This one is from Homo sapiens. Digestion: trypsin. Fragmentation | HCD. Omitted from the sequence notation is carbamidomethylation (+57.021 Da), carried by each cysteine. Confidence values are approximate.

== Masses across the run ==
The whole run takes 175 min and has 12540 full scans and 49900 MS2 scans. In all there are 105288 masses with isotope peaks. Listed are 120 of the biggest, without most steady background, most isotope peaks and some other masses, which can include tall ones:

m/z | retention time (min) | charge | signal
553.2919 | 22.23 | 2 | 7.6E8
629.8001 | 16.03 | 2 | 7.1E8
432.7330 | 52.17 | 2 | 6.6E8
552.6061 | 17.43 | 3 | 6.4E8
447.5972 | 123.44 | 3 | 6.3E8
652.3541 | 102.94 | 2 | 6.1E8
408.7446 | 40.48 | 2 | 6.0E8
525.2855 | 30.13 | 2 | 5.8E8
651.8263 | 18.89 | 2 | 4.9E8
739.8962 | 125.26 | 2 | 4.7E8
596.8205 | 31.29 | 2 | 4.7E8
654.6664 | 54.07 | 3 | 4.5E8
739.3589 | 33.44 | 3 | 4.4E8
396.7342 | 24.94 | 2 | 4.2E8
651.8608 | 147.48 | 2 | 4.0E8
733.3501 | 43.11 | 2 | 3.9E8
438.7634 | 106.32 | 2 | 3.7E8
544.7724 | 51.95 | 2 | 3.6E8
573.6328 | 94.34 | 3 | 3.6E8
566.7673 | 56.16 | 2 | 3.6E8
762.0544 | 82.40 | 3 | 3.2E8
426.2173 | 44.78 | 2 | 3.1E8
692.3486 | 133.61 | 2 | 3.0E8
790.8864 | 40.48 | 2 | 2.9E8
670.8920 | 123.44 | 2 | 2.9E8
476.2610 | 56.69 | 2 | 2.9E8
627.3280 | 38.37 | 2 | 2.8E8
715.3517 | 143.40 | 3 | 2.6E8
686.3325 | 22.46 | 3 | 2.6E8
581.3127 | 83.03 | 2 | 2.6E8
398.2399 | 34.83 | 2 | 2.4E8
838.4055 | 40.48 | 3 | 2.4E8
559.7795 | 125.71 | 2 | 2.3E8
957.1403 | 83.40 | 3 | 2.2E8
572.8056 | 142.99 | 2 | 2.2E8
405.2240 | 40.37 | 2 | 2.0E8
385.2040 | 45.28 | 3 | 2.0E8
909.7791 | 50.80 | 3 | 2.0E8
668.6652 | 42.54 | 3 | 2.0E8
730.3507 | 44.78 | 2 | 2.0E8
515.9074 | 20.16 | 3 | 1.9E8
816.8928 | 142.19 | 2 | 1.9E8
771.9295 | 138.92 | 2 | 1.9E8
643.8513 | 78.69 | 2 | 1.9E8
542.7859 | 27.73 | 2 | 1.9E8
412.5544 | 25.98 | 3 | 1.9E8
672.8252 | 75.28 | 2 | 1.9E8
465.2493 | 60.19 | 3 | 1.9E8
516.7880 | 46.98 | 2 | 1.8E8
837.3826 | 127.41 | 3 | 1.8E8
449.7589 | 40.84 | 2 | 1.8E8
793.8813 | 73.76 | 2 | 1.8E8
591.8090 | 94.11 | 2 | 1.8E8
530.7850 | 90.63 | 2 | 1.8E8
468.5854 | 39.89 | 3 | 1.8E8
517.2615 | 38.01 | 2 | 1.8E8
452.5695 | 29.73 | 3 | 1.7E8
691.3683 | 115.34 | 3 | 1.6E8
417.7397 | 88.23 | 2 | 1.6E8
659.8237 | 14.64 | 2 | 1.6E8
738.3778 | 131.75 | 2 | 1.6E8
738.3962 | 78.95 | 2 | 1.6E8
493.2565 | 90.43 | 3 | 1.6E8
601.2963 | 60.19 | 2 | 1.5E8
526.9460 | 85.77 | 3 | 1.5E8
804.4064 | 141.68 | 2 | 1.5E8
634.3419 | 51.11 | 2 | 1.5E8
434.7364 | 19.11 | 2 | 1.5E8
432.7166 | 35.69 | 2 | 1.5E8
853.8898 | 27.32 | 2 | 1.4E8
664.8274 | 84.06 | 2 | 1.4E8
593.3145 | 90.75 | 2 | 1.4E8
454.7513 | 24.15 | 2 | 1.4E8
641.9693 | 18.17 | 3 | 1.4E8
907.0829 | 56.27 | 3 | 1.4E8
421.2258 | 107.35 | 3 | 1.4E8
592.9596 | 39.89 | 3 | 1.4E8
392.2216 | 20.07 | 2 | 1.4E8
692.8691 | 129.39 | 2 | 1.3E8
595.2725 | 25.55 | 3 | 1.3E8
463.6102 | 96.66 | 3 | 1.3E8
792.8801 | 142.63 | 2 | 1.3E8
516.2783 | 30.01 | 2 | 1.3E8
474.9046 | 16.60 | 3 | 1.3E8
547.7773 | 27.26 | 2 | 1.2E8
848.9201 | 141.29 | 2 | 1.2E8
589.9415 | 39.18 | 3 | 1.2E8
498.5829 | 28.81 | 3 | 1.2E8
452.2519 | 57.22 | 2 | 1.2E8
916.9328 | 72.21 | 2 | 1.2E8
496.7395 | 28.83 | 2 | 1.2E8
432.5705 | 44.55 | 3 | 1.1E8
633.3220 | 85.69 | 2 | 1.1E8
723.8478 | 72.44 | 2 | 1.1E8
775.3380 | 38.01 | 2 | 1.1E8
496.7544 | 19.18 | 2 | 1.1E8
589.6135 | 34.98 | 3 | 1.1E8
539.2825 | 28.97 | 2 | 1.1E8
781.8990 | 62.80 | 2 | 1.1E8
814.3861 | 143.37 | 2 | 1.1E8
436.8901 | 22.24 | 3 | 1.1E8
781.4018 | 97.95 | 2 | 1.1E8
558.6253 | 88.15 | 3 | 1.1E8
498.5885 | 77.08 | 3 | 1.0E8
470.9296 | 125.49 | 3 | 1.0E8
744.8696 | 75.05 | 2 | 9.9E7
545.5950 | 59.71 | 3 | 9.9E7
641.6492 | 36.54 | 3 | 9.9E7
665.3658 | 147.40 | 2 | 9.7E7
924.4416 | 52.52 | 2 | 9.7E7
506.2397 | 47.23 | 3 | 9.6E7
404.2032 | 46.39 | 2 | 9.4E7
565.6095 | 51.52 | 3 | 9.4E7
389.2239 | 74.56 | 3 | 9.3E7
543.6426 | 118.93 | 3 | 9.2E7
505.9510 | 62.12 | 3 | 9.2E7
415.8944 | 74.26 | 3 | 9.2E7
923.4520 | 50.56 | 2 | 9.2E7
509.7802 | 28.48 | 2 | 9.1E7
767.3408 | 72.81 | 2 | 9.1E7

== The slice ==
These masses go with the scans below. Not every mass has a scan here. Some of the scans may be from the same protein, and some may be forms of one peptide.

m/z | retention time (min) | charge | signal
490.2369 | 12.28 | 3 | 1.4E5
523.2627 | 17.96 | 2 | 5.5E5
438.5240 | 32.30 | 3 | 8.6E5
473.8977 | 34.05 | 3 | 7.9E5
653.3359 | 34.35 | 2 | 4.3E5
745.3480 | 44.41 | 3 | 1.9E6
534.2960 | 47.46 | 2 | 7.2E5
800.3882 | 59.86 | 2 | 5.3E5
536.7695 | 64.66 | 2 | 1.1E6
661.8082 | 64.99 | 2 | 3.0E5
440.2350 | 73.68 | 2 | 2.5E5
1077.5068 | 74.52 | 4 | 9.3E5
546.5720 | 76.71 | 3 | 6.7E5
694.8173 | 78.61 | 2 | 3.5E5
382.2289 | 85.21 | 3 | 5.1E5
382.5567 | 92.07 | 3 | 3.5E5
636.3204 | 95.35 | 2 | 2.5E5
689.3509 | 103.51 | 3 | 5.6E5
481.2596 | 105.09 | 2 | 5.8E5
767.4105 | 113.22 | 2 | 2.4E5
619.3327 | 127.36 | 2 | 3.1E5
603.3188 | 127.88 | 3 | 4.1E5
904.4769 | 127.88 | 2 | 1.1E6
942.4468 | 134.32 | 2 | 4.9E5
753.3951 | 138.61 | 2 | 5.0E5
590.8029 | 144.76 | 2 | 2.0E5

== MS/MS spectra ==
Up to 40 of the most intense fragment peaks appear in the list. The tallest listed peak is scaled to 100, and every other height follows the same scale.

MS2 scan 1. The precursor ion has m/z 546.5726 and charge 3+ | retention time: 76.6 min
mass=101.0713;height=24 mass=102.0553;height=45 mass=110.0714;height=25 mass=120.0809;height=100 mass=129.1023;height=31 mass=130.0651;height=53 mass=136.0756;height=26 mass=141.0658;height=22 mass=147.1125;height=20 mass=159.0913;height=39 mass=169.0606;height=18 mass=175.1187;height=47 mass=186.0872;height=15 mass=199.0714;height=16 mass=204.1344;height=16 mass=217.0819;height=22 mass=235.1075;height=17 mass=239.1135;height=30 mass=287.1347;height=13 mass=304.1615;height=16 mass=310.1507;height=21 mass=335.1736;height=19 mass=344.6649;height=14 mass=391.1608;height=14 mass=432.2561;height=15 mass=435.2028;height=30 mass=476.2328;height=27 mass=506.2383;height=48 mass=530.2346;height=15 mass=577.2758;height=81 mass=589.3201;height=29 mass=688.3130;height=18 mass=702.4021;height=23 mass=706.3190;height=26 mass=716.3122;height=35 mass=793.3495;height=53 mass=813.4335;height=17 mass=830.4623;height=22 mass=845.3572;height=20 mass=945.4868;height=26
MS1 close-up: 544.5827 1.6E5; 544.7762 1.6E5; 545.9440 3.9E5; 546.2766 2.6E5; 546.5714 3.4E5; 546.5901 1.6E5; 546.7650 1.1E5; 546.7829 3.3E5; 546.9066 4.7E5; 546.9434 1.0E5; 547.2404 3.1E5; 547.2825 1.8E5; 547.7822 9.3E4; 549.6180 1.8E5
Peptide call: THAYGWESEAAMER 99%
Protein: Cysteine desulfurase (NFS1, Q9Y697)
What each peak is: 577.2758 -> y5, 793.3495 -> y7, 506.2383 -> y4, 175.1187 -> y1, 102.0553 -> imm E, 159.0913 -> imm W, 716.3122 -> b6, 435.2028 -> y3, 239.1135 -> b2, 706.3190 -> y6, 136.0756 -> imm Y, 110.0714 -> imm H, 217.0819 -> int ES, 310.1507 -> b3, 845.3572 -> b7, 688.3130 -> y6-H2O, 235.1075 -> int AY, 304.1615 -> y2, 199.0714 -> int ES-H2O, 530.2346 -> b5, 287.1347 -> y2-NH3
Looks chimeric with: FDQLLAEEK, charge 2, m/z 546.78; its peaks: 147.1125 -> y1, 391.1608 -> b3, 476.2328 -> y4, 589.3201 -> y5, 702.4021 -> y6, 830.4623 -> y7, 945.4868 -> y8

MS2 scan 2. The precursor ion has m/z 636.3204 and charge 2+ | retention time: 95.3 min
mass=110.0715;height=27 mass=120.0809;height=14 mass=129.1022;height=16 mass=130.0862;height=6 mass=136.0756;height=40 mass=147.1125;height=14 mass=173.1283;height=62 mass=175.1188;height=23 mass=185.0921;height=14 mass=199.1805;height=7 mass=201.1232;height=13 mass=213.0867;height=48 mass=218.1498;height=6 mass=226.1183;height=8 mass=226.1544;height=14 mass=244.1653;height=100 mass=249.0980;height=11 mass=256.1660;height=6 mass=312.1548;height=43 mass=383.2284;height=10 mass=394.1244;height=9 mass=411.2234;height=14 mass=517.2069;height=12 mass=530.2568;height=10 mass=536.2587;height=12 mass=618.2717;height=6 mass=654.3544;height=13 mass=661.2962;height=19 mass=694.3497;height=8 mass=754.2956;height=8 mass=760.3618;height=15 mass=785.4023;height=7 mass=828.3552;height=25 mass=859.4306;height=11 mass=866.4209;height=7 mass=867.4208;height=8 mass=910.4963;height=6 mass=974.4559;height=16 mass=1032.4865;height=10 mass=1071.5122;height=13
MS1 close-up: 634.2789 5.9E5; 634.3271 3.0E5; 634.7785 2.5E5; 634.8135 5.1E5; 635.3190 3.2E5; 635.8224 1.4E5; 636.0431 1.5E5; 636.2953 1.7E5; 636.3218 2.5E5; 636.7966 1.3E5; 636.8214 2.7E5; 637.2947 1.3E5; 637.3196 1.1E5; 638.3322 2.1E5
Peptide call: SLPDVVMNGDPK 99%
Protein: Cysteine desulfurase (NFS1, Q9Y697)
What each peak is: 244.1653 -> y2, 173.1283 -> a2, 213.0867 -> int PD, 312.1548 -> int PDV, 661.2962 -> y6, 129.1022 -> y1-H2O, 974.4559 -> y9, 760.3618 -> y7, 147.1125 -> y1, 411.2234 -> int PDVV, 226.1544 -> y2-H2O, 185.0921 -> int PD-CO, 1071.5122 -> y10, 201.1232 -> b2, 536.2587 -> y10^2, 859.4306 -> y8, 530.2568 -> y5, 130.0862 -> y1-NH3

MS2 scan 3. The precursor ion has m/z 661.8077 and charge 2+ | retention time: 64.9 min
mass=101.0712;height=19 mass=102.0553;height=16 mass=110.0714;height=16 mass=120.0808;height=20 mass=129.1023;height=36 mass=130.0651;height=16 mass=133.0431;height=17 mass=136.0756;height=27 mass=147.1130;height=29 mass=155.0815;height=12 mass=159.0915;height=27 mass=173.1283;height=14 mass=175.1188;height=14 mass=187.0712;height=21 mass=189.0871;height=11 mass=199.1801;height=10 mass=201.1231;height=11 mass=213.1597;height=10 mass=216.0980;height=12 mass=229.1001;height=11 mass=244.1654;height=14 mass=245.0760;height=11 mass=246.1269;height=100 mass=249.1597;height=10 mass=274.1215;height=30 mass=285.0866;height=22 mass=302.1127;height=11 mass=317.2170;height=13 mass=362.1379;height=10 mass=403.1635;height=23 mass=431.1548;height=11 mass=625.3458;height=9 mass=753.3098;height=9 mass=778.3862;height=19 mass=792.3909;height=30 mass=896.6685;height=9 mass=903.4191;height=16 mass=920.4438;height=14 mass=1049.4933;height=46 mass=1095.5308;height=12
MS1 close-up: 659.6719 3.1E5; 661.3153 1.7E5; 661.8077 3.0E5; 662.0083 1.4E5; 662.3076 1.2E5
Peptide call: CLEQMSQEGLK 99%
Protein: DNA-directed RNA polymerase, mitochondrial (POLRMT, O00411)
What each peak is: 246.1269 -> a2, 1049.4933 -> y9, 129.1023 -> y1-H2O, 274.1215 -> b2, 792.3909 -> y7, 147.1130 -> y1, 403.1635 -> b3, 187.0712 -> int EG, 101.0712 -> imm Q, 133.0431 -> a1, 102.0553 -> imm E, 903.4191 -> y8-NH3, 920.4438 -> y8, 317.2170 -> y3, 216.0980 -> int SQ

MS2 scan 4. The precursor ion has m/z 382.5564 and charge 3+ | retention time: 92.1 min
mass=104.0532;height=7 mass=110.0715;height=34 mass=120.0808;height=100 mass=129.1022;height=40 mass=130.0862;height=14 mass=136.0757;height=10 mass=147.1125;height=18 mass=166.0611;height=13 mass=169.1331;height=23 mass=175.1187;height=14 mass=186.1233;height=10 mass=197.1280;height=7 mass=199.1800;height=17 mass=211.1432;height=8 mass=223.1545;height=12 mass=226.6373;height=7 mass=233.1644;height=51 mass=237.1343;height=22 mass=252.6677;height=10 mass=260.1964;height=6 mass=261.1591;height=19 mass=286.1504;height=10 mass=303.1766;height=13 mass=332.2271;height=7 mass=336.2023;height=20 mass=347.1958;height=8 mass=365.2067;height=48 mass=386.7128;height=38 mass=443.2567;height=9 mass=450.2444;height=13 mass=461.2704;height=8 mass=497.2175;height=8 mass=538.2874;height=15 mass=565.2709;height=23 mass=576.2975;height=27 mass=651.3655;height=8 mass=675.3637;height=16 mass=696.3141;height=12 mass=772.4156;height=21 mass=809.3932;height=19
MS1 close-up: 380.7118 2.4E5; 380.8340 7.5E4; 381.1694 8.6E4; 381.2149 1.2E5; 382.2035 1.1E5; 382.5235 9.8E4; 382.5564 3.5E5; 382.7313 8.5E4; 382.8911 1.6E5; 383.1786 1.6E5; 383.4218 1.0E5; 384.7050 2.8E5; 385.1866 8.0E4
Peptide call: FILPVN(deam)EGKK 99%
Protein: Ribosome maturation protein SBDS (SBDS, Q9Y3A5)
What each peak is: 120.0808 -> imm F, 233.1644 -> a2, 129.1022 -> y1-H2O, 386.7128 -> y7^2, 576.2975 -> y5, 169.1331 -> int PV-CO, 772.4156 -> y7, 261.1591 -> b2, 147.1125 -> y1, 675.3637 -> y6, 130.0862 -> y1-NH3, 186.1233 -> int GK, 443.2567 -> y8^2, 461.2704 -> y4, 211.1432 -> int LP, 197.1280 -> int PV, 332.2271 -> y3

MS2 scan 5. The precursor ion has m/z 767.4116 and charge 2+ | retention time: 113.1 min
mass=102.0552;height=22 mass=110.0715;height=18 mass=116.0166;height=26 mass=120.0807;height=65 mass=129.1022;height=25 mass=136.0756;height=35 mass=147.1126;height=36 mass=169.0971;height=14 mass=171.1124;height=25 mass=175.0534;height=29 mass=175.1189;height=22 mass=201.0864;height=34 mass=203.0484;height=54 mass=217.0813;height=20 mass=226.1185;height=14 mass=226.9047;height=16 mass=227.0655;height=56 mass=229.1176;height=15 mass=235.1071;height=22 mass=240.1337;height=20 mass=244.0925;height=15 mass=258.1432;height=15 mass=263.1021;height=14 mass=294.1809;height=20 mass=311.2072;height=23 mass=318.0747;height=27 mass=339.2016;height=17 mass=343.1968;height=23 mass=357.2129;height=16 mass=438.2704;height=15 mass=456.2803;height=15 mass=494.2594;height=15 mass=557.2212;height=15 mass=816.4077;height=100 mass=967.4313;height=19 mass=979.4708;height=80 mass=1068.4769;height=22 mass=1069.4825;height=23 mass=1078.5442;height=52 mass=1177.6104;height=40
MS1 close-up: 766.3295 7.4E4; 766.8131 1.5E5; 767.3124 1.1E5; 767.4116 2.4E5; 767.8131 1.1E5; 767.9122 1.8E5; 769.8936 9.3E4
Peptide call: IGSVVVYPTQDDLK 99%
Protein: Transmembrane protein 132B (TMEM132B, Q14DG7)
What each peak is: 816.4077 -> y7, 979.4708 -> y8, 1078.5442 -> y9, 1177.6104 -> y10, 147.1126 -> y1, 136.0756 -> imm Y, 129.1022 -> y1-H2O, 171.1124 -> b2, 343.1968 -> int GSVV, 240.1337 -> b3-H2O, 339.2016 -> b4-H2O, 357.2129 -> b4, 438.2704 -> b5-H2O, 229.1176 -> int DL, 258.1432 -> b3, 244.0925 -> int QD, 557.2212 -> int PTQDD, 456.2803 -> b5

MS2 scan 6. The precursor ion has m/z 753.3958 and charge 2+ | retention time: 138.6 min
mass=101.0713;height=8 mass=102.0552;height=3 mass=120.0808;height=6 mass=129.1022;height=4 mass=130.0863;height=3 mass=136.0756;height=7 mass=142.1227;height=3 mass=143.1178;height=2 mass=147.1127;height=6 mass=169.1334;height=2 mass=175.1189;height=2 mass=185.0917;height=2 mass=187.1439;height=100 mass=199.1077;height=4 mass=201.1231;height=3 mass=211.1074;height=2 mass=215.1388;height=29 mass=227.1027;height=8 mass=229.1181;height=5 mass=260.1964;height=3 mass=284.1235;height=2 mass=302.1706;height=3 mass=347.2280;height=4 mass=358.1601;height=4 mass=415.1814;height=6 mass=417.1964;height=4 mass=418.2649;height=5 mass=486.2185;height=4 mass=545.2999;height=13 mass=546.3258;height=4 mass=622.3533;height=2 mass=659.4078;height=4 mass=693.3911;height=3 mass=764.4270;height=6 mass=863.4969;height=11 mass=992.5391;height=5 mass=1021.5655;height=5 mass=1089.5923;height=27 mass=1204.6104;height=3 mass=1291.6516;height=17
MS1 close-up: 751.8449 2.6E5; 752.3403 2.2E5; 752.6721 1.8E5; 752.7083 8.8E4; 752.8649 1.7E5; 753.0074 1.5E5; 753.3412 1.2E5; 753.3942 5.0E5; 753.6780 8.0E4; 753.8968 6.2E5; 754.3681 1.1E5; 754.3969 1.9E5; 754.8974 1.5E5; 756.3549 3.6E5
Peptide call: TISDPEGFLQASLK 99%
Protein: Rho guanine nucleotide exchange factor 7 (ARHGEF7, Q14155)
What each peak is: 187.1439 -> a2, 215.1388 -> b2, 1089.5923 -> y10, 1291.6516 -> y12, 545.2999 -> y10^2, 863.4969 -> y8, 227.1027 -> int PE, 101.0713 -> imm Q, 120.0808 -> imm F, 147.1127 -> y1, 418.2649 -> y4, 992.5391 -> y9, 199.1077 -> int PE-CO, 659.4078 -> y6, 546.3258 -> y5, 417.1964 -> b4, 129.1022 -> y1-H2O, 347.2280 -> y3, 302.1706 -> b3, 201.1231 -> int IS, 1204.6104 -> y11, 130.0863 -> y1-NH3, 260.1964 -> y2, 102.0552 -> imm E, 284.1235 -> int PEG

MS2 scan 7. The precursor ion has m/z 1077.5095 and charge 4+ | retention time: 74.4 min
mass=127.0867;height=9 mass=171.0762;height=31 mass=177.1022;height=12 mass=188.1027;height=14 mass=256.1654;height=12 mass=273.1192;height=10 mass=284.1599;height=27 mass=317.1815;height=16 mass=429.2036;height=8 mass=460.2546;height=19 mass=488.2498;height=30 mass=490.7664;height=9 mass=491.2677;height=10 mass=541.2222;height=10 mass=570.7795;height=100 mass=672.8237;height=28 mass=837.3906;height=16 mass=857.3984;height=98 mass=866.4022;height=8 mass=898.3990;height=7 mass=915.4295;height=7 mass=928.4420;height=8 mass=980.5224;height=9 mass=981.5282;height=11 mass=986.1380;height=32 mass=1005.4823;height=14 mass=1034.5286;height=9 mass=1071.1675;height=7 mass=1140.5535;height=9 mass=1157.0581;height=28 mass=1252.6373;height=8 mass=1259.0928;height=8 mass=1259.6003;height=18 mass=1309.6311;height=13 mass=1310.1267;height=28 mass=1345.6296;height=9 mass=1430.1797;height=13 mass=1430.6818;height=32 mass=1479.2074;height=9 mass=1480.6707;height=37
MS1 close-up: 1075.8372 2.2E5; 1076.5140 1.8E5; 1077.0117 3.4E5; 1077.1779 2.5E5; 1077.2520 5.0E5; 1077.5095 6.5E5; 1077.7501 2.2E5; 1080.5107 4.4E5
Peptide call: unidentified

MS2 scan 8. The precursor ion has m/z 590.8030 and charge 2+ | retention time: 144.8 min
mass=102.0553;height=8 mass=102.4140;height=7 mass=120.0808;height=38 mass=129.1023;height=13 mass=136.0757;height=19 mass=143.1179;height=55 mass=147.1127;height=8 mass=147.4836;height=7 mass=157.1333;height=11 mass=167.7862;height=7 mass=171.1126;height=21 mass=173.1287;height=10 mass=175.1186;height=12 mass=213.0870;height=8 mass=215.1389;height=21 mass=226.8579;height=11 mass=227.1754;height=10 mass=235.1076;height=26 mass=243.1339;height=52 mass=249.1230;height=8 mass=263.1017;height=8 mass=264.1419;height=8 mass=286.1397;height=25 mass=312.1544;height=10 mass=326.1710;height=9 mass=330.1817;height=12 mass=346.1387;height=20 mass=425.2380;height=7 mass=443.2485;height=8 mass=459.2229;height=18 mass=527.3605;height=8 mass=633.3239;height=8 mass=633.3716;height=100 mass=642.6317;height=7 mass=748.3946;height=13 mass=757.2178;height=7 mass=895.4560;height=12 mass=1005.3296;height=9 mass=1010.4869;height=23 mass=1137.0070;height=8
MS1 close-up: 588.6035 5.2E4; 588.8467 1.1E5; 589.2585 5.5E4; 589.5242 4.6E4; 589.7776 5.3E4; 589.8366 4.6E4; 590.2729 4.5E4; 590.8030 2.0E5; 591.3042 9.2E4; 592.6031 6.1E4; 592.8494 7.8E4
Peptide call: GLDFDPLTFR 99%
Protein: Rho GTPase-activating protein 33 (ARHGAP33, O14559)
What each peak is: 633.3716 -> y5, 143.1179 -> a2, 120.0808 -> imm F, 235.1076 -> int DF-CO, 286.1397 -> b3, 1010.4869 -> y8, 171.1126 -> b2, 215.1389 -> int LT, 748.3946 -> y6, 175.1186 -> y1, 895.4560 -> y7, 326.1710 -> int DPL, 213.0870 -> int DP, 249.1230 -> int TF, 263.1017 -> int DF

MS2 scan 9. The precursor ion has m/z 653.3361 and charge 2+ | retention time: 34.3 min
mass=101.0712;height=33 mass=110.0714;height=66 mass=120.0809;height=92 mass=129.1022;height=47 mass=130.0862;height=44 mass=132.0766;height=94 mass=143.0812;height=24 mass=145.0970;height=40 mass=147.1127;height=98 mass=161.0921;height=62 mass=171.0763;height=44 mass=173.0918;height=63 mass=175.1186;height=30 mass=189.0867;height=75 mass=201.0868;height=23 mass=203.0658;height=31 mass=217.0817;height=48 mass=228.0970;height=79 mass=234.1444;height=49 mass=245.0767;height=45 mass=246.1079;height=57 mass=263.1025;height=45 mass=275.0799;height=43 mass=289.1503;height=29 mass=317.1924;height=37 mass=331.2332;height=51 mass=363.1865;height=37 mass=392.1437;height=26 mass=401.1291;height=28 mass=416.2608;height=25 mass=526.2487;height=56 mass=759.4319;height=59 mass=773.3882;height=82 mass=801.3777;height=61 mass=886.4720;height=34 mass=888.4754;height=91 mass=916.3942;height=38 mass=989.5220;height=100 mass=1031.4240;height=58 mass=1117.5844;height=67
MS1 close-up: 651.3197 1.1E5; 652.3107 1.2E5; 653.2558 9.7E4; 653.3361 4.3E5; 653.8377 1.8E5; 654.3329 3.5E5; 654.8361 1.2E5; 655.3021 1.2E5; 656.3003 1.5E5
Peptide call: TSGATESNNIAIK 99%
Protein: Cysteine desulfurase (NFS1, Q9Y697)
What each peak is: 989.5220 -> y9, 147.1127 -> y1, 888.4754 -> y8, 228.0970 -> b3-H2O, 189.0867 -> b2, 1117.5844 -> y11, 161.0921 -> a2, 759.4319 -> y7, 246.1079 -> b3, 331.2332 -> y3, 129.1022 -> y1-H2O, 130.0862 -> y1-NH3, 171.0763 -> b2-H2O

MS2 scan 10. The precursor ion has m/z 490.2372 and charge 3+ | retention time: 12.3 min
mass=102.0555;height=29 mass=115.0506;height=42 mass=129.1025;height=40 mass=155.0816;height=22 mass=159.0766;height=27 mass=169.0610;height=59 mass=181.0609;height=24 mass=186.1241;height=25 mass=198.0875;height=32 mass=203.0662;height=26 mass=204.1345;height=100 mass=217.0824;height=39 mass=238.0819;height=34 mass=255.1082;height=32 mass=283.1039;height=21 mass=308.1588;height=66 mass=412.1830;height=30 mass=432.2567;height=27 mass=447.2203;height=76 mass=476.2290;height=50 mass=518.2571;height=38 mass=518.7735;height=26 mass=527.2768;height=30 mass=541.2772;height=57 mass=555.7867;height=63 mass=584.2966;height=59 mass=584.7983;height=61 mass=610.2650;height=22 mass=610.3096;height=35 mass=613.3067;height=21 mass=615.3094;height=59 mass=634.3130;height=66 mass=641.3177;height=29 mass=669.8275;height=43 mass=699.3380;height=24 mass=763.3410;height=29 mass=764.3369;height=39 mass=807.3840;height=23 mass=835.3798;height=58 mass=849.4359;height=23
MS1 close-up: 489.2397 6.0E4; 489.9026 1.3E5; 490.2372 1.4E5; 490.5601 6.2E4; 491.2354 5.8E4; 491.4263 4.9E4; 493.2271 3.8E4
Peptide call: no reliable match

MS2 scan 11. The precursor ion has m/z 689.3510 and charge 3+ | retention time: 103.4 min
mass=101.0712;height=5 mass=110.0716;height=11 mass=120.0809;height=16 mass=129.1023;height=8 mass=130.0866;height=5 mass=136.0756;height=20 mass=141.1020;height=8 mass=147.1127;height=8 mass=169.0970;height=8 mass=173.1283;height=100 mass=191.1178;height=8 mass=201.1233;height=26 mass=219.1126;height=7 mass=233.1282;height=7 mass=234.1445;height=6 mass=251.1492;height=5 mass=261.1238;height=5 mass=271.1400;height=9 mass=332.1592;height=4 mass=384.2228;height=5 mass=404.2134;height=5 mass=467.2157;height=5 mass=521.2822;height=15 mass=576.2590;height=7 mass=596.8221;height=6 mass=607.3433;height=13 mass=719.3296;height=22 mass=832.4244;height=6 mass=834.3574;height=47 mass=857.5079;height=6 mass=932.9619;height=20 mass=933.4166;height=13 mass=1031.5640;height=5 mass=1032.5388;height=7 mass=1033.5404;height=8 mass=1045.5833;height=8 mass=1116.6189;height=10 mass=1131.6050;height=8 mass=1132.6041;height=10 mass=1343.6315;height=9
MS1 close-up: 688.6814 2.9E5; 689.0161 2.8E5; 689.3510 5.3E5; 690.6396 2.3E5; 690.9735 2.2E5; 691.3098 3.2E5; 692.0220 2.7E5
Peptide call: no confident match

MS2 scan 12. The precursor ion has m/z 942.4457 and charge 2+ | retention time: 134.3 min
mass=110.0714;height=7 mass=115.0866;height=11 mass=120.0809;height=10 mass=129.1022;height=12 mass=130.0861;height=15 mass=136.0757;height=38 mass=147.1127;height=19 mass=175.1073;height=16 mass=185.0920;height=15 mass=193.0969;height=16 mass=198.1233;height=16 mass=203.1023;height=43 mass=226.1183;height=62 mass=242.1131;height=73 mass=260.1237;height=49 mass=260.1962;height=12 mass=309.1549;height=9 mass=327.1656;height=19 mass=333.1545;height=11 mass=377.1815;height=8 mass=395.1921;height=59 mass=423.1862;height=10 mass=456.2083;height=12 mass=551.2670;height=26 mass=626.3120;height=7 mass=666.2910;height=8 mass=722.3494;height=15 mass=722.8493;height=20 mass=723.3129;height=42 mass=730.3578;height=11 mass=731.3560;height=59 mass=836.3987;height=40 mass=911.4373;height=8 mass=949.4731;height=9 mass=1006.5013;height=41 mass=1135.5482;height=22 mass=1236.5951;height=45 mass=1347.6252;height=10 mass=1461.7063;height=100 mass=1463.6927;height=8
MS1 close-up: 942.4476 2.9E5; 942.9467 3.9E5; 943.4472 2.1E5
Peptide call: TTGYPQTEGLLGDCMLK 99%
Protein: Endophilin-A3 (SH3GL3, Q99963)
What each peak is: 1461.7063 -> y13, 242.1131 -> b3-H2O, 226.1183 -> int PQ, 731.3560 -> y13^2, 395.1921 -> a4, 260.1237 -> b3, 1236.5951 -> y11, 203.1023 -> b2, 723.3129 -> y6, 1006.5013 -> y9, 836.3987 -> y7, 136.0757 -> imm Y, 551.2670 -> y4, 1135.5482 -> y10, 722.8493 -> y13-NH3^2, 327.1656 -> int PQT, 147.1127 -> y1, 175.1073 -> a2, 198.1233 -> int PQ-CO, 722.3494 -> y13-H2O^2, 130.0861 -> y1-NH3, 185.0920 -> b2-H2O, 456.2083 -> int PQTE, 129.1022 -> y1-H2O, 260.1962 -> y2, 423.1862 -> b4, 1347.6252 -> y12-NH3, 309.1549 -> int PQT-H2O, 666.2910 -> y5, 626.3120 -> int PQTEGL

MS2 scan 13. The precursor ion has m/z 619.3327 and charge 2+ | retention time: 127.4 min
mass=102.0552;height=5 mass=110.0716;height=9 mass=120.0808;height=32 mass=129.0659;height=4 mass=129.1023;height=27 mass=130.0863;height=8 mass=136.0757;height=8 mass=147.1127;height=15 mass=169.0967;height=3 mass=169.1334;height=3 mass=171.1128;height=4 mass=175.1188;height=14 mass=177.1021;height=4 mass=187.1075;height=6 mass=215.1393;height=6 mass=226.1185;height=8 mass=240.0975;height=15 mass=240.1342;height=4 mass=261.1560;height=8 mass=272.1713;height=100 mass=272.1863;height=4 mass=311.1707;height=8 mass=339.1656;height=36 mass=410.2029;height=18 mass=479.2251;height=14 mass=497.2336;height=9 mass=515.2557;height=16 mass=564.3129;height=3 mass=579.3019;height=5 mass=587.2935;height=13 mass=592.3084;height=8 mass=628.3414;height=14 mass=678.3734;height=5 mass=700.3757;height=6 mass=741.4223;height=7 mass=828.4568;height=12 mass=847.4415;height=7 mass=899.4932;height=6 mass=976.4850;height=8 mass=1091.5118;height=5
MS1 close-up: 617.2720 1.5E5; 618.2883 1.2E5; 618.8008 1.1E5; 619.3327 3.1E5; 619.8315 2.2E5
Peptide call: (pyro)-QQVASLIGADPR 99%
Protein: Cysteine desulfurase (NFS1, Q9Y697)
What each peak is: 272.1713 -> y2, 339.1656 -> b3, 410.2029 -> b4, 515.2557 -> y5, 240.0975 -> b2, 479.2251 -> b5-H2O, 175.1188 -> y1, 628.3414 -> y6, 828.4568 -> y8, 497.2336 -> b5, 311.1707 -> a3, 592.3084 -> b6-H2O, 741.4223 -> y7, 899.4932 -> y9, 171.1128 -> int VA, 129.0659 -> int GA

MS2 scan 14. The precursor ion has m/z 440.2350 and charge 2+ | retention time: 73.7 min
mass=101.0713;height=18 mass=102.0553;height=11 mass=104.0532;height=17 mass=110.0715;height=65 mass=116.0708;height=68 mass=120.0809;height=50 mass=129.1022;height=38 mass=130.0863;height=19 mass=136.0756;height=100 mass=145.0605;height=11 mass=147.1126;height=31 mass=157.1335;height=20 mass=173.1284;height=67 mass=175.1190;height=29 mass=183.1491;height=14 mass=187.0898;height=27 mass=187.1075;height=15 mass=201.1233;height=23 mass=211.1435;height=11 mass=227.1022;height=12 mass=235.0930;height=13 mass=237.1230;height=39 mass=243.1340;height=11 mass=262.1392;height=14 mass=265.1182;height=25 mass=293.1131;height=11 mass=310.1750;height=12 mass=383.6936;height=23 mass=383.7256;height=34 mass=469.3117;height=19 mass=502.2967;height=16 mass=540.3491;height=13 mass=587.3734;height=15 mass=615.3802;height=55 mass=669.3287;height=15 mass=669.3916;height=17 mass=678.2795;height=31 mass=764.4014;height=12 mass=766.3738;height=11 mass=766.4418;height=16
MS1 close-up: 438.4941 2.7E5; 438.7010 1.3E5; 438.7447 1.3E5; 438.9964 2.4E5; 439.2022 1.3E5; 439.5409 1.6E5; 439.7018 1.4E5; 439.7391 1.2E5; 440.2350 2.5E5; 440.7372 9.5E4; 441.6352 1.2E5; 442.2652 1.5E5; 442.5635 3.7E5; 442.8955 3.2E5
Peptide call: IPMVEYK 95%
Protein: Signal-induced proliferation-associated 1-like protein 2 (SIPA1L2, Q9P2F8)
What each peak is: 136.0756 -> imm Y, 129.1022 -> y1-H2O, 147.1126 -> y1, 383.6936 -> y6^2, 130.0863 -> y1-NH3, 104.0532 -> imm M, 669.3287 -> y5, 183.1491 -> a2, 310.1750 -> y2, 102.0553 -> imm E, 211.1435 -> b2, 766.3738 -> y6

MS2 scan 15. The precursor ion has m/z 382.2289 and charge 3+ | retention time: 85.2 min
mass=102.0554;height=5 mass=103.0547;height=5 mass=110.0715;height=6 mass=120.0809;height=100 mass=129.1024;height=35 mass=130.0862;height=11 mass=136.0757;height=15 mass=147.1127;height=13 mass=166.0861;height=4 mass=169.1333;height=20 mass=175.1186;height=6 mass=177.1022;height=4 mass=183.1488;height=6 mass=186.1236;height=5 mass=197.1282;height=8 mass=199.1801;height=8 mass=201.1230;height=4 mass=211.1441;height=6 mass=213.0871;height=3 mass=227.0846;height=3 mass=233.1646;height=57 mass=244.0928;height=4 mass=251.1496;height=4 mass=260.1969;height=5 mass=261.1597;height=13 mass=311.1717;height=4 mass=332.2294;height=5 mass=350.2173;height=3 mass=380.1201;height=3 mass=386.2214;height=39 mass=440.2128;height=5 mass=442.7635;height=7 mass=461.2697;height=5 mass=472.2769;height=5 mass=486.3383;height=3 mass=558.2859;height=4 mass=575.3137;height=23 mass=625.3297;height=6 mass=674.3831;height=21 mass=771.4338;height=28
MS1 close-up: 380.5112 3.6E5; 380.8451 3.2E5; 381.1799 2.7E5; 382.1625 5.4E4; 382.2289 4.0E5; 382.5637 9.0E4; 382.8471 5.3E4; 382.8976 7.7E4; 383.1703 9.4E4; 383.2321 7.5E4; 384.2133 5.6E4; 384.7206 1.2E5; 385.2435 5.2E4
Compared with scan 4, the neutral mass is about 0.98 Da lighter. Recurring here: scan 4's b2, y1, y3 and y4. Moved by the same mass, divided by the ion's charge: that scan's y5 to 575.3137, y6 to 674.3831, y7 to 771.4338, y7^2 to 386.2214, y8^2 to 442.7635.
Peptide call: FILPVNEGKK 99%
Protein: Ribosome maturation protein SBDS (SBDS, Q9Y3A5)
What each peak is: 120.0809 -> imm F, 233.1646 -> a2, 386.2214 -> y7^2, 129.1024 -> y1-H2O, 771.4338 -> y7, 575.3137 -> y5, 674.3831 -> y6, 169.1333 -> int PV-CO, 261.1597 -> b2, 147.1127 -> y1, 130.0862 -> y1-NH3, 197.1282 -> int PV, 442.7635 -> y8^2, 211.1441 -> int LP, 183.1488 -> int LP-CO, 625.3297 -> int PVNEGK, 332.2294 -> y3, 186.1236 -> int GK, 461.2697 -> y4, 440.2128 -> int PVNE, 102.0554 -> imm E, 311.1717 -> int PVN, 244.0928 -> int NE, 558.2859 -> y5-NH3

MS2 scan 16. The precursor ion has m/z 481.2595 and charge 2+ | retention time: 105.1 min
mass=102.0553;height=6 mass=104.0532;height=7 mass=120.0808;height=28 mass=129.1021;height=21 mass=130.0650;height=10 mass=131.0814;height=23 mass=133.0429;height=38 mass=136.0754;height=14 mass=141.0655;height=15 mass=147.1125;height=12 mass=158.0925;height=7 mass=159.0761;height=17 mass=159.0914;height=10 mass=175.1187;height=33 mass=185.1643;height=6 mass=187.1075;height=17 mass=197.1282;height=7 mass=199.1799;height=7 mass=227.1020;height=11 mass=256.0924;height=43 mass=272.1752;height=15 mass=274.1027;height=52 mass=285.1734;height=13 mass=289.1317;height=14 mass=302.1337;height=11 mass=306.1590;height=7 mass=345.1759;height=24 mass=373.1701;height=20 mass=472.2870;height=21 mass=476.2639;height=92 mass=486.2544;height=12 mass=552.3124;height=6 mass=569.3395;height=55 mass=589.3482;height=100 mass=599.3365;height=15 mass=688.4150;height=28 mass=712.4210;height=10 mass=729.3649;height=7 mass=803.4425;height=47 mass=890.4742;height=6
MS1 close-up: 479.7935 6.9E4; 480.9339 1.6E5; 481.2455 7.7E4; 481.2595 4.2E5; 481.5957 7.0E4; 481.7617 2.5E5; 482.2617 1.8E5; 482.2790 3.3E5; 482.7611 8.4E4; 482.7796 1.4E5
Peptide call: VDSALLMGR 80%
Protein: Signal-induced proliferation-associated 1-like protein 2 (SIPA1L2, Q9P2F8), if the peptide is right
What each peak is: 589.3482 -> y5, 476.2639 -> y4, 274.1027 -> int DSA, 256.0924 -> int DSA-H2O, 175.1187 -> y1, 345.1759 -> a4, 373.1701 -> b4, 187.1075 -> a2, 599.3365 -> b6, 486.2544 -> b5, 302.1337 -> b3, 104.0532 -> imm M, 158.0925 -> y1-NH3

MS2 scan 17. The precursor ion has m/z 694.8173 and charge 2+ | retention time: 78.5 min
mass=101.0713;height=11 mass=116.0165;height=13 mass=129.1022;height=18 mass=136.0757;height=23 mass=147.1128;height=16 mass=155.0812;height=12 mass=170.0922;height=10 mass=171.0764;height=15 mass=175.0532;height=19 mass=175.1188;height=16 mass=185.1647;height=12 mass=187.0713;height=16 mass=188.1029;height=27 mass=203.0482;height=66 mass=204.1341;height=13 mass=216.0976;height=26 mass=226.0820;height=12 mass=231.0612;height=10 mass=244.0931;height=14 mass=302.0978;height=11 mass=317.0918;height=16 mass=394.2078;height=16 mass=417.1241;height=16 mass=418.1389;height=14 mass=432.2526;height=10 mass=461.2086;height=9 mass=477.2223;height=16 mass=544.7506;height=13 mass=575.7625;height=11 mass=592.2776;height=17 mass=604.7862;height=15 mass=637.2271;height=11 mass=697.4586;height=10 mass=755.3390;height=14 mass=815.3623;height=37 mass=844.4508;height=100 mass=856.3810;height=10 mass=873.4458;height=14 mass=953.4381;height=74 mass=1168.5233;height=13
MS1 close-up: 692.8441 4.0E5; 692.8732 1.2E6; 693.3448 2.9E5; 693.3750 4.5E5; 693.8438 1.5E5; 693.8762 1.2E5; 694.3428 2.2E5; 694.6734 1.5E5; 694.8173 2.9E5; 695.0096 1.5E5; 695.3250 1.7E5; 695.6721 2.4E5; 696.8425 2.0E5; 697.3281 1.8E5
Peptide call: ADDDQPSLDSLGR 99%
Protein: Rho guanine nucleotide exchange factor 7 (ARHGEF7, Q14155)
What each peak is: 844.4508 -> y8, 175.1188 -> y1, 417.1241 -> b4, 187.0713 -> b2, 101.0713 -> imm Q, 302.0978 -> b3, 432.2526 -> y4

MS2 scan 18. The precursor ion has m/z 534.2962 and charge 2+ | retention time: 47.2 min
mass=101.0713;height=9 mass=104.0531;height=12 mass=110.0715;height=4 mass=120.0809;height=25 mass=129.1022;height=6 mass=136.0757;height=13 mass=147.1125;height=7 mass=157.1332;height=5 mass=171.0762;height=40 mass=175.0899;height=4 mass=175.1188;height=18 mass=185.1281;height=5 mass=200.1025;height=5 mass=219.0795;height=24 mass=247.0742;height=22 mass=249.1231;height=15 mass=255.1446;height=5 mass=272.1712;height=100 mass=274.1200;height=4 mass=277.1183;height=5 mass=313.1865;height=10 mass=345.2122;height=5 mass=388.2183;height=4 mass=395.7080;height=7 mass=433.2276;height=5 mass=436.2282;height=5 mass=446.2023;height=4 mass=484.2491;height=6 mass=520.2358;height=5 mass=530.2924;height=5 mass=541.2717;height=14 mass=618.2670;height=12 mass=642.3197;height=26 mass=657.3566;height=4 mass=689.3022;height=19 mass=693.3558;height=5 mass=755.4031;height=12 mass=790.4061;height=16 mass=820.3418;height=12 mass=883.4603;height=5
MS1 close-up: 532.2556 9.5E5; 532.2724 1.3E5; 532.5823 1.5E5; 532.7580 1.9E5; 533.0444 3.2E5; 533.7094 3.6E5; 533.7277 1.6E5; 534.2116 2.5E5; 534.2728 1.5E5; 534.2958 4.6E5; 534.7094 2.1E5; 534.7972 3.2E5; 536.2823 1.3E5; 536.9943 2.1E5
Peptide call: IAQITGPPDR 95%; IAQITGPDPR 5%
Protein: Far upstream element-binding protein 1 (FUBP1, Q96AE4)
What each peak is for the first candidate: 642.3197 -> y6, 175.1188 -> y1, 541.2717 -> y5, 755.4031 -> y7, 313.1865 -> b3, 101.0713 -> imm Q, 484.2491 -> y4, 883.4603 -> y8, 185.1281 -> b2, 157.1332 -> a2, 433.2276 -> y8-H2O^2

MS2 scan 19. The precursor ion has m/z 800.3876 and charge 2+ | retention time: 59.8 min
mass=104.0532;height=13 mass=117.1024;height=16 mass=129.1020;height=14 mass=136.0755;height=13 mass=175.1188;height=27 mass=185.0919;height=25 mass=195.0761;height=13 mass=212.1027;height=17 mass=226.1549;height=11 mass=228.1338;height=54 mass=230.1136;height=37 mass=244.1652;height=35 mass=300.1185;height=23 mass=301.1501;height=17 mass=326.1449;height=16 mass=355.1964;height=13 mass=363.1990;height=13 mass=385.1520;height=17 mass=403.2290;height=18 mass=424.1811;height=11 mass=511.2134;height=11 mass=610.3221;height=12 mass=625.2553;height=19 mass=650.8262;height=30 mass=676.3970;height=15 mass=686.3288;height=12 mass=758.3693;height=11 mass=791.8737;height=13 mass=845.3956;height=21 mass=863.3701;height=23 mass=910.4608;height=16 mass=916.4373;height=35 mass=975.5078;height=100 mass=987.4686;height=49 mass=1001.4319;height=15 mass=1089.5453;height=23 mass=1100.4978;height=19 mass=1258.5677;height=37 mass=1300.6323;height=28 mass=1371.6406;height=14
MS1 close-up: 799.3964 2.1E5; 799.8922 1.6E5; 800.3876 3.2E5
Peptide call: SPDPNNPSDLTVTSR 99%
Protein: Transmembrane protein 132B (TMEM132B, Q14DG7)
What each peak is: 975.5078 -> y9, 650.8262 -> y12^2, 175.1188 -> y1, 185.0919 -> b2, 1089.5453 -> y10, 300.1185 -> b3, 625.2553 -> b6, 326.1449 -> int PNN, 676.3970 -> y6, 791.8737 -> parent-NH3^2, 363.1990 -> y3, 511.2134 -> b5, 424.1811 -> int PDPN

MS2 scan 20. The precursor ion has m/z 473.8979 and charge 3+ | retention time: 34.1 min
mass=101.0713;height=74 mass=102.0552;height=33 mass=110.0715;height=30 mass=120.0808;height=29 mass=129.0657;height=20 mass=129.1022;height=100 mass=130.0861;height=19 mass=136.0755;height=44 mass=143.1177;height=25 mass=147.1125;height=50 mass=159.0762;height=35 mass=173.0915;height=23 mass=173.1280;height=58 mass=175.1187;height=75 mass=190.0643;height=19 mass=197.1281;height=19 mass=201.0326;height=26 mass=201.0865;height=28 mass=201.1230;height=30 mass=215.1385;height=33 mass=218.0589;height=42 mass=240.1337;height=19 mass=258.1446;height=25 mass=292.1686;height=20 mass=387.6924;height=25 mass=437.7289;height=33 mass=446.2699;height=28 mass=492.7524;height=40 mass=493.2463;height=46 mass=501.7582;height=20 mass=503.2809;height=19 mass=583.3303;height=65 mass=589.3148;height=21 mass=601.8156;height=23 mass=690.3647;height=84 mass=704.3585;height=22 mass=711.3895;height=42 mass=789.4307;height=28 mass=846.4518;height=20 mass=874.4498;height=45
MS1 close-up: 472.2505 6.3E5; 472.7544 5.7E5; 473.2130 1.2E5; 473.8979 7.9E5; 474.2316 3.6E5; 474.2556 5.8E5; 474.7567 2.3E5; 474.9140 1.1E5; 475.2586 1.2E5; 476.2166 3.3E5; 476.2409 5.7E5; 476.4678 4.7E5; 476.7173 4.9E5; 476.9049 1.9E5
Peptide call: GCSLQYQHATVR 99%
Protein: Transmembrane protein 132B (TMEM132B, Q14DG7)
What each peak is: 175.1187 -> y1, 101.0713 -> imm Q, 583.3303 -> y5, 493.2463 -> y8-NH3^2, 874.4498 -> y7, 136.0755 -> imm Y, 711.3895 -> y6, 218.0589 -> b2, 492.7524 -> y8-H2O^2, 437.7289 -> y7^2, 110.0715 -> imm H, 446.2699 -> y4, 601.8156 -> y10^2, 501.7582 -> y8^2, 292.1686 -> y5^2, 190.0643 -> a2

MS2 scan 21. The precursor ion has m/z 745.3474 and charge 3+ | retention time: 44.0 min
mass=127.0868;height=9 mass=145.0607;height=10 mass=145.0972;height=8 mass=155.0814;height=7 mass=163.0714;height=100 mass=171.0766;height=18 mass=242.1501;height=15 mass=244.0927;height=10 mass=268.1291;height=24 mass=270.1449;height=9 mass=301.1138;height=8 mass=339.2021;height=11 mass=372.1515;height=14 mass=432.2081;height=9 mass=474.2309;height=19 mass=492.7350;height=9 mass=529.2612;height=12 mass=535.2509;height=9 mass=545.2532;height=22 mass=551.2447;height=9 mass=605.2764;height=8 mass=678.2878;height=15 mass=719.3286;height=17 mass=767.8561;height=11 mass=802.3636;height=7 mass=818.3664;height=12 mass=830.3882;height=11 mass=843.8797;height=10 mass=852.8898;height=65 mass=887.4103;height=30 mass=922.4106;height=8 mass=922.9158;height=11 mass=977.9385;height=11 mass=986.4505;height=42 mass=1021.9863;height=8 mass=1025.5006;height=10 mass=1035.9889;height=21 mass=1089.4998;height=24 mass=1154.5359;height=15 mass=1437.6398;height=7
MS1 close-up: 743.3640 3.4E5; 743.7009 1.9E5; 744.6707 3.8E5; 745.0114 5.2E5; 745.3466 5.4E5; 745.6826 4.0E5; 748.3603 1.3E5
Peptide call: not identified

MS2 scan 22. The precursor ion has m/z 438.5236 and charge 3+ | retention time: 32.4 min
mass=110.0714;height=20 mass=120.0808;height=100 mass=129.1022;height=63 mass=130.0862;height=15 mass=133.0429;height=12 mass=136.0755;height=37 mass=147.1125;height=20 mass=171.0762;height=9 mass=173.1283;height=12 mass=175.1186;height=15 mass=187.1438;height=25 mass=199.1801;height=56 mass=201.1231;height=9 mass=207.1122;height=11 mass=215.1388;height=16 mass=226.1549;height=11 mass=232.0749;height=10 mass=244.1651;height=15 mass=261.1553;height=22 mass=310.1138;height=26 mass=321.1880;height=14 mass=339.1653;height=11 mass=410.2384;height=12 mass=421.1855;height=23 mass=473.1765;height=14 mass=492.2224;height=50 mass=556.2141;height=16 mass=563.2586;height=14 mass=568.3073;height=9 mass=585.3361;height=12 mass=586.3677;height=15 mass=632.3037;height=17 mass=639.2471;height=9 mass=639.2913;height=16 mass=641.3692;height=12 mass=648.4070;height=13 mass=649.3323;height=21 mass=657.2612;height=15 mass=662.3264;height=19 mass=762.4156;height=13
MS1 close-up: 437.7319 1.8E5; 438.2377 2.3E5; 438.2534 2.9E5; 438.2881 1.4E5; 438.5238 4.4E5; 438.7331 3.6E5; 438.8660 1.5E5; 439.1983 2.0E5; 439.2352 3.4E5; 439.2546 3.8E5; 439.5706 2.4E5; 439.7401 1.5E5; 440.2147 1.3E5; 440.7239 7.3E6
Peptide call: DGHYTTFACNK 99%
Protein: Ubiquitin carboxyl-terminal hydrolase 11 (USP11, P51784)
What each peak is: 120.0808 -> imm F, 129.1022 -> y1-H2O, 492.2224 -> y4, 136.0755 -> imm Y, 310.1138 -> b3, 421.1855 -> y3, 261.1553 -> y2, 147.1125 -> y1, 110.0714 -> imm H, 639.2913 -> y5, 556.2141 -> b5-H2O, 657.2612 -> b6-H2O, 130.0862 -> y1-NH3, 473.1765 -> b4, 133.0429 -> imm C(cam), 232.0749 -> int AC

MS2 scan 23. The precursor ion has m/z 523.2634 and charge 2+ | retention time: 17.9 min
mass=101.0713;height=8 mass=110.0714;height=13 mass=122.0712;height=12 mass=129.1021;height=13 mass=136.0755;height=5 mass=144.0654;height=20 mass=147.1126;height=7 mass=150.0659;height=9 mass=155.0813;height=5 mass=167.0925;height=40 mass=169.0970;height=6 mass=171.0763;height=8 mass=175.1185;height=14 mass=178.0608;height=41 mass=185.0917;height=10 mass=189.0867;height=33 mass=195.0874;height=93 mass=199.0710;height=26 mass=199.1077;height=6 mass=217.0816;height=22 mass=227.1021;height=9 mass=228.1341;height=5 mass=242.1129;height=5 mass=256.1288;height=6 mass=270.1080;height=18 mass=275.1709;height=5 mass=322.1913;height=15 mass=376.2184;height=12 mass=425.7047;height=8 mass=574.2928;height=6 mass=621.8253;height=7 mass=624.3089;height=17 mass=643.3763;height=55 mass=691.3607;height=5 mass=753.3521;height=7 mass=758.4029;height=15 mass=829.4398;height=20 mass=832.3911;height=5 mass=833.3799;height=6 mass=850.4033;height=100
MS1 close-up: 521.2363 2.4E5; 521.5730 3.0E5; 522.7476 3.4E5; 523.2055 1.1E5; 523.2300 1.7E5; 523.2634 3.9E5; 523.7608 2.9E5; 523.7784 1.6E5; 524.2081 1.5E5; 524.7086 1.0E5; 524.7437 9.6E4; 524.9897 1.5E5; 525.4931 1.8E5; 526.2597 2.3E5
Peptide call: DTADPAVTGAK 99%
Protein: Ras-related protein Rab-3A (RAB3A, P20336)
What each peak is: 643.3763 -> y7, 189.0867 -> a2, 199.0710 -> b2-H2O, 217.0816 -> b2, 829.4398 -> y9, 270.1080 -> b3-H2O, 322.1913 -> y7^2, 758.4029 -> y8, 129.1021 -> y1-H2O, 376.2184 -> y4, 147.1126 -> y1, 275.1709 -> y3

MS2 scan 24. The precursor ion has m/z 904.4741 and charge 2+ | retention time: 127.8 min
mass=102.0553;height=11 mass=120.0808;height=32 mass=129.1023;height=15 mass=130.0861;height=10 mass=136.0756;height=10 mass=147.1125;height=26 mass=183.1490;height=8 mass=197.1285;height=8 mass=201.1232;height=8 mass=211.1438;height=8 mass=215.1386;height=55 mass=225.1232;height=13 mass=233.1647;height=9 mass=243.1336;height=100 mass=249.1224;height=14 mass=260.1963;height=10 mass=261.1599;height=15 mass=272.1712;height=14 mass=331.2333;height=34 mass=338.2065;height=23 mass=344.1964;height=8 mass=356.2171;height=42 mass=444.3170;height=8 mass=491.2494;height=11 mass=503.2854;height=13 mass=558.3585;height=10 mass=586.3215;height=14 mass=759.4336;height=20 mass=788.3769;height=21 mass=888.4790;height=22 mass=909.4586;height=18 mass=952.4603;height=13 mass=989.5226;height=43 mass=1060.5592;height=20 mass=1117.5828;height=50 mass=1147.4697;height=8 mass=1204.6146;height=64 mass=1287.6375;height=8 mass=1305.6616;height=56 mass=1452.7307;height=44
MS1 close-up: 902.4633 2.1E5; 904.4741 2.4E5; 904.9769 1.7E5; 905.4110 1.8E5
Relative to scan 9, the neutral mass is about 502.28 Da heavier. Recurring here: scan 9's y1, y3, y7, y8, y9 and y11.
Peptide call: EIIFTSGATESNNIAIK 99%
Protein: Cysteine desulfurase (NFS1, Q9Y697)
What each peak is: 243.1336 -> b2, 1204.6146 -> y12, 1305.6616 -> y13, 215.1386 -> a2, 1117.5828 -> y11, 1452.7307 -> y14, 989.5226 -> y9, 356.2171 -> b3, 331.2333 -> y3, 120.0808 -> imm F, 147.1125 -> y1, 338.2065 -> b3-H2O, 888.4790 -> y8, 759.4336 -> y7, 1060.5592 -> y10, 261.1599 -> int IF, 129.1023 -> y1-H2O, 586.3215 -> b5-H2O, 249.1224 -> int FT, 503.2854 -> b4, 225.1232 -> b2-H2O, 102.0553 -> a1, 130.0861 -> y1-NH3, 260.1963 -> y2, 558.3585 -> y5, 233.1647 -> int IF-CO, 444.3170 -> y4

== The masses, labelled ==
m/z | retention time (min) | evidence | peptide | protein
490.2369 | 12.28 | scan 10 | unknown | -
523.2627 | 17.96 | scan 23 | DTADPAVTGAK | RAB3A
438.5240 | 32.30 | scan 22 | DGHYTTFACNK | USP11
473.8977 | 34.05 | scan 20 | GCSLQYQHATVR | TMEM132B
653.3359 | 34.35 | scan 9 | TSGATESNNIAIK | NFS1
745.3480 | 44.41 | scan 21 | unknown | -
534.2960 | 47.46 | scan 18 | IAQITGPPDR | FUBP1
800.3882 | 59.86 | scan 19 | SPDPNNPSDLTVTSR | TMEM132B
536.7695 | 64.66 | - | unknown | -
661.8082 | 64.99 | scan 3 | CLEQMSQEGLK | POLRMT
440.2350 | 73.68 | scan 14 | IPMVEYK | SIPA1L2
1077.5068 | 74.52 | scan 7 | unknown | -
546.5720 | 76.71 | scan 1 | THAYGWESEAAMER | NFS1
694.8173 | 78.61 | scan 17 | ADDDQPSLDSLGR | ARHGEF7
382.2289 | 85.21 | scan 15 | FILPVNEGKK | SBDS
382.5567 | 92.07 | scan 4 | FILPVN(deam)EGKK | SBDS
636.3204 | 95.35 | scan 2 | SLPDVVMNGDPK | NFS1
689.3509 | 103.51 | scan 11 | unknown | -
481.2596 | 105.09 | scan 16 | VDSALLMGR (uncertain) | SIPA1L2, if the peptide is right
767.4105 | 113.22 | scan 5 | IGSVVVYPTQDDLK | TMEM132B
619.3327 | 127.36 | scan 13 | (pyro)-QQVASLIGADPR | NFS1
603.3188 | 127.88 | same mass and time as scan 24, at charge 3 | EIIFTSGATESNNIAIK | NFS1
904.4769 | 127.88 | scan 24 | EIIFTSGATESNNIAIK | NFS1
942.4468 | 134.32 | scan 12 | TTGYPQTEGLLGDCMLK | SH3GL3
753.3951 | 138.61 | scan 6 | TISDPEGFLQASLK | ARHGEF7
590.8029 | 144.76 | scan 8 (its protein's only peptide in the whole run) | GLDFDPLTFR | ARHGAP33 (rests on one peptide)

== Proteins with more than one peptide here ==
- Scans 1, 2, 9, 13 and 24: 5 peptides of Cysteine desulfurase (NFS1, Q9Y697). These scans cover residues 92-105, 108-136 and 336-347 of its 457 residues.
- Scans 5, 19 and 20: 3 peptides of Transmembrane protein 132B (TMEM132B, Q14DG7). These scans cover residues 259-272, 560-571 and 878-892 of its 1078 residues.
- Scans 6 and 17: 2 peptides of Rho guanine nucleotide exchange factor 7 (ARHGEF7, Q14155). These scans cover residues 23-36 and 746-758 of its 803 residues.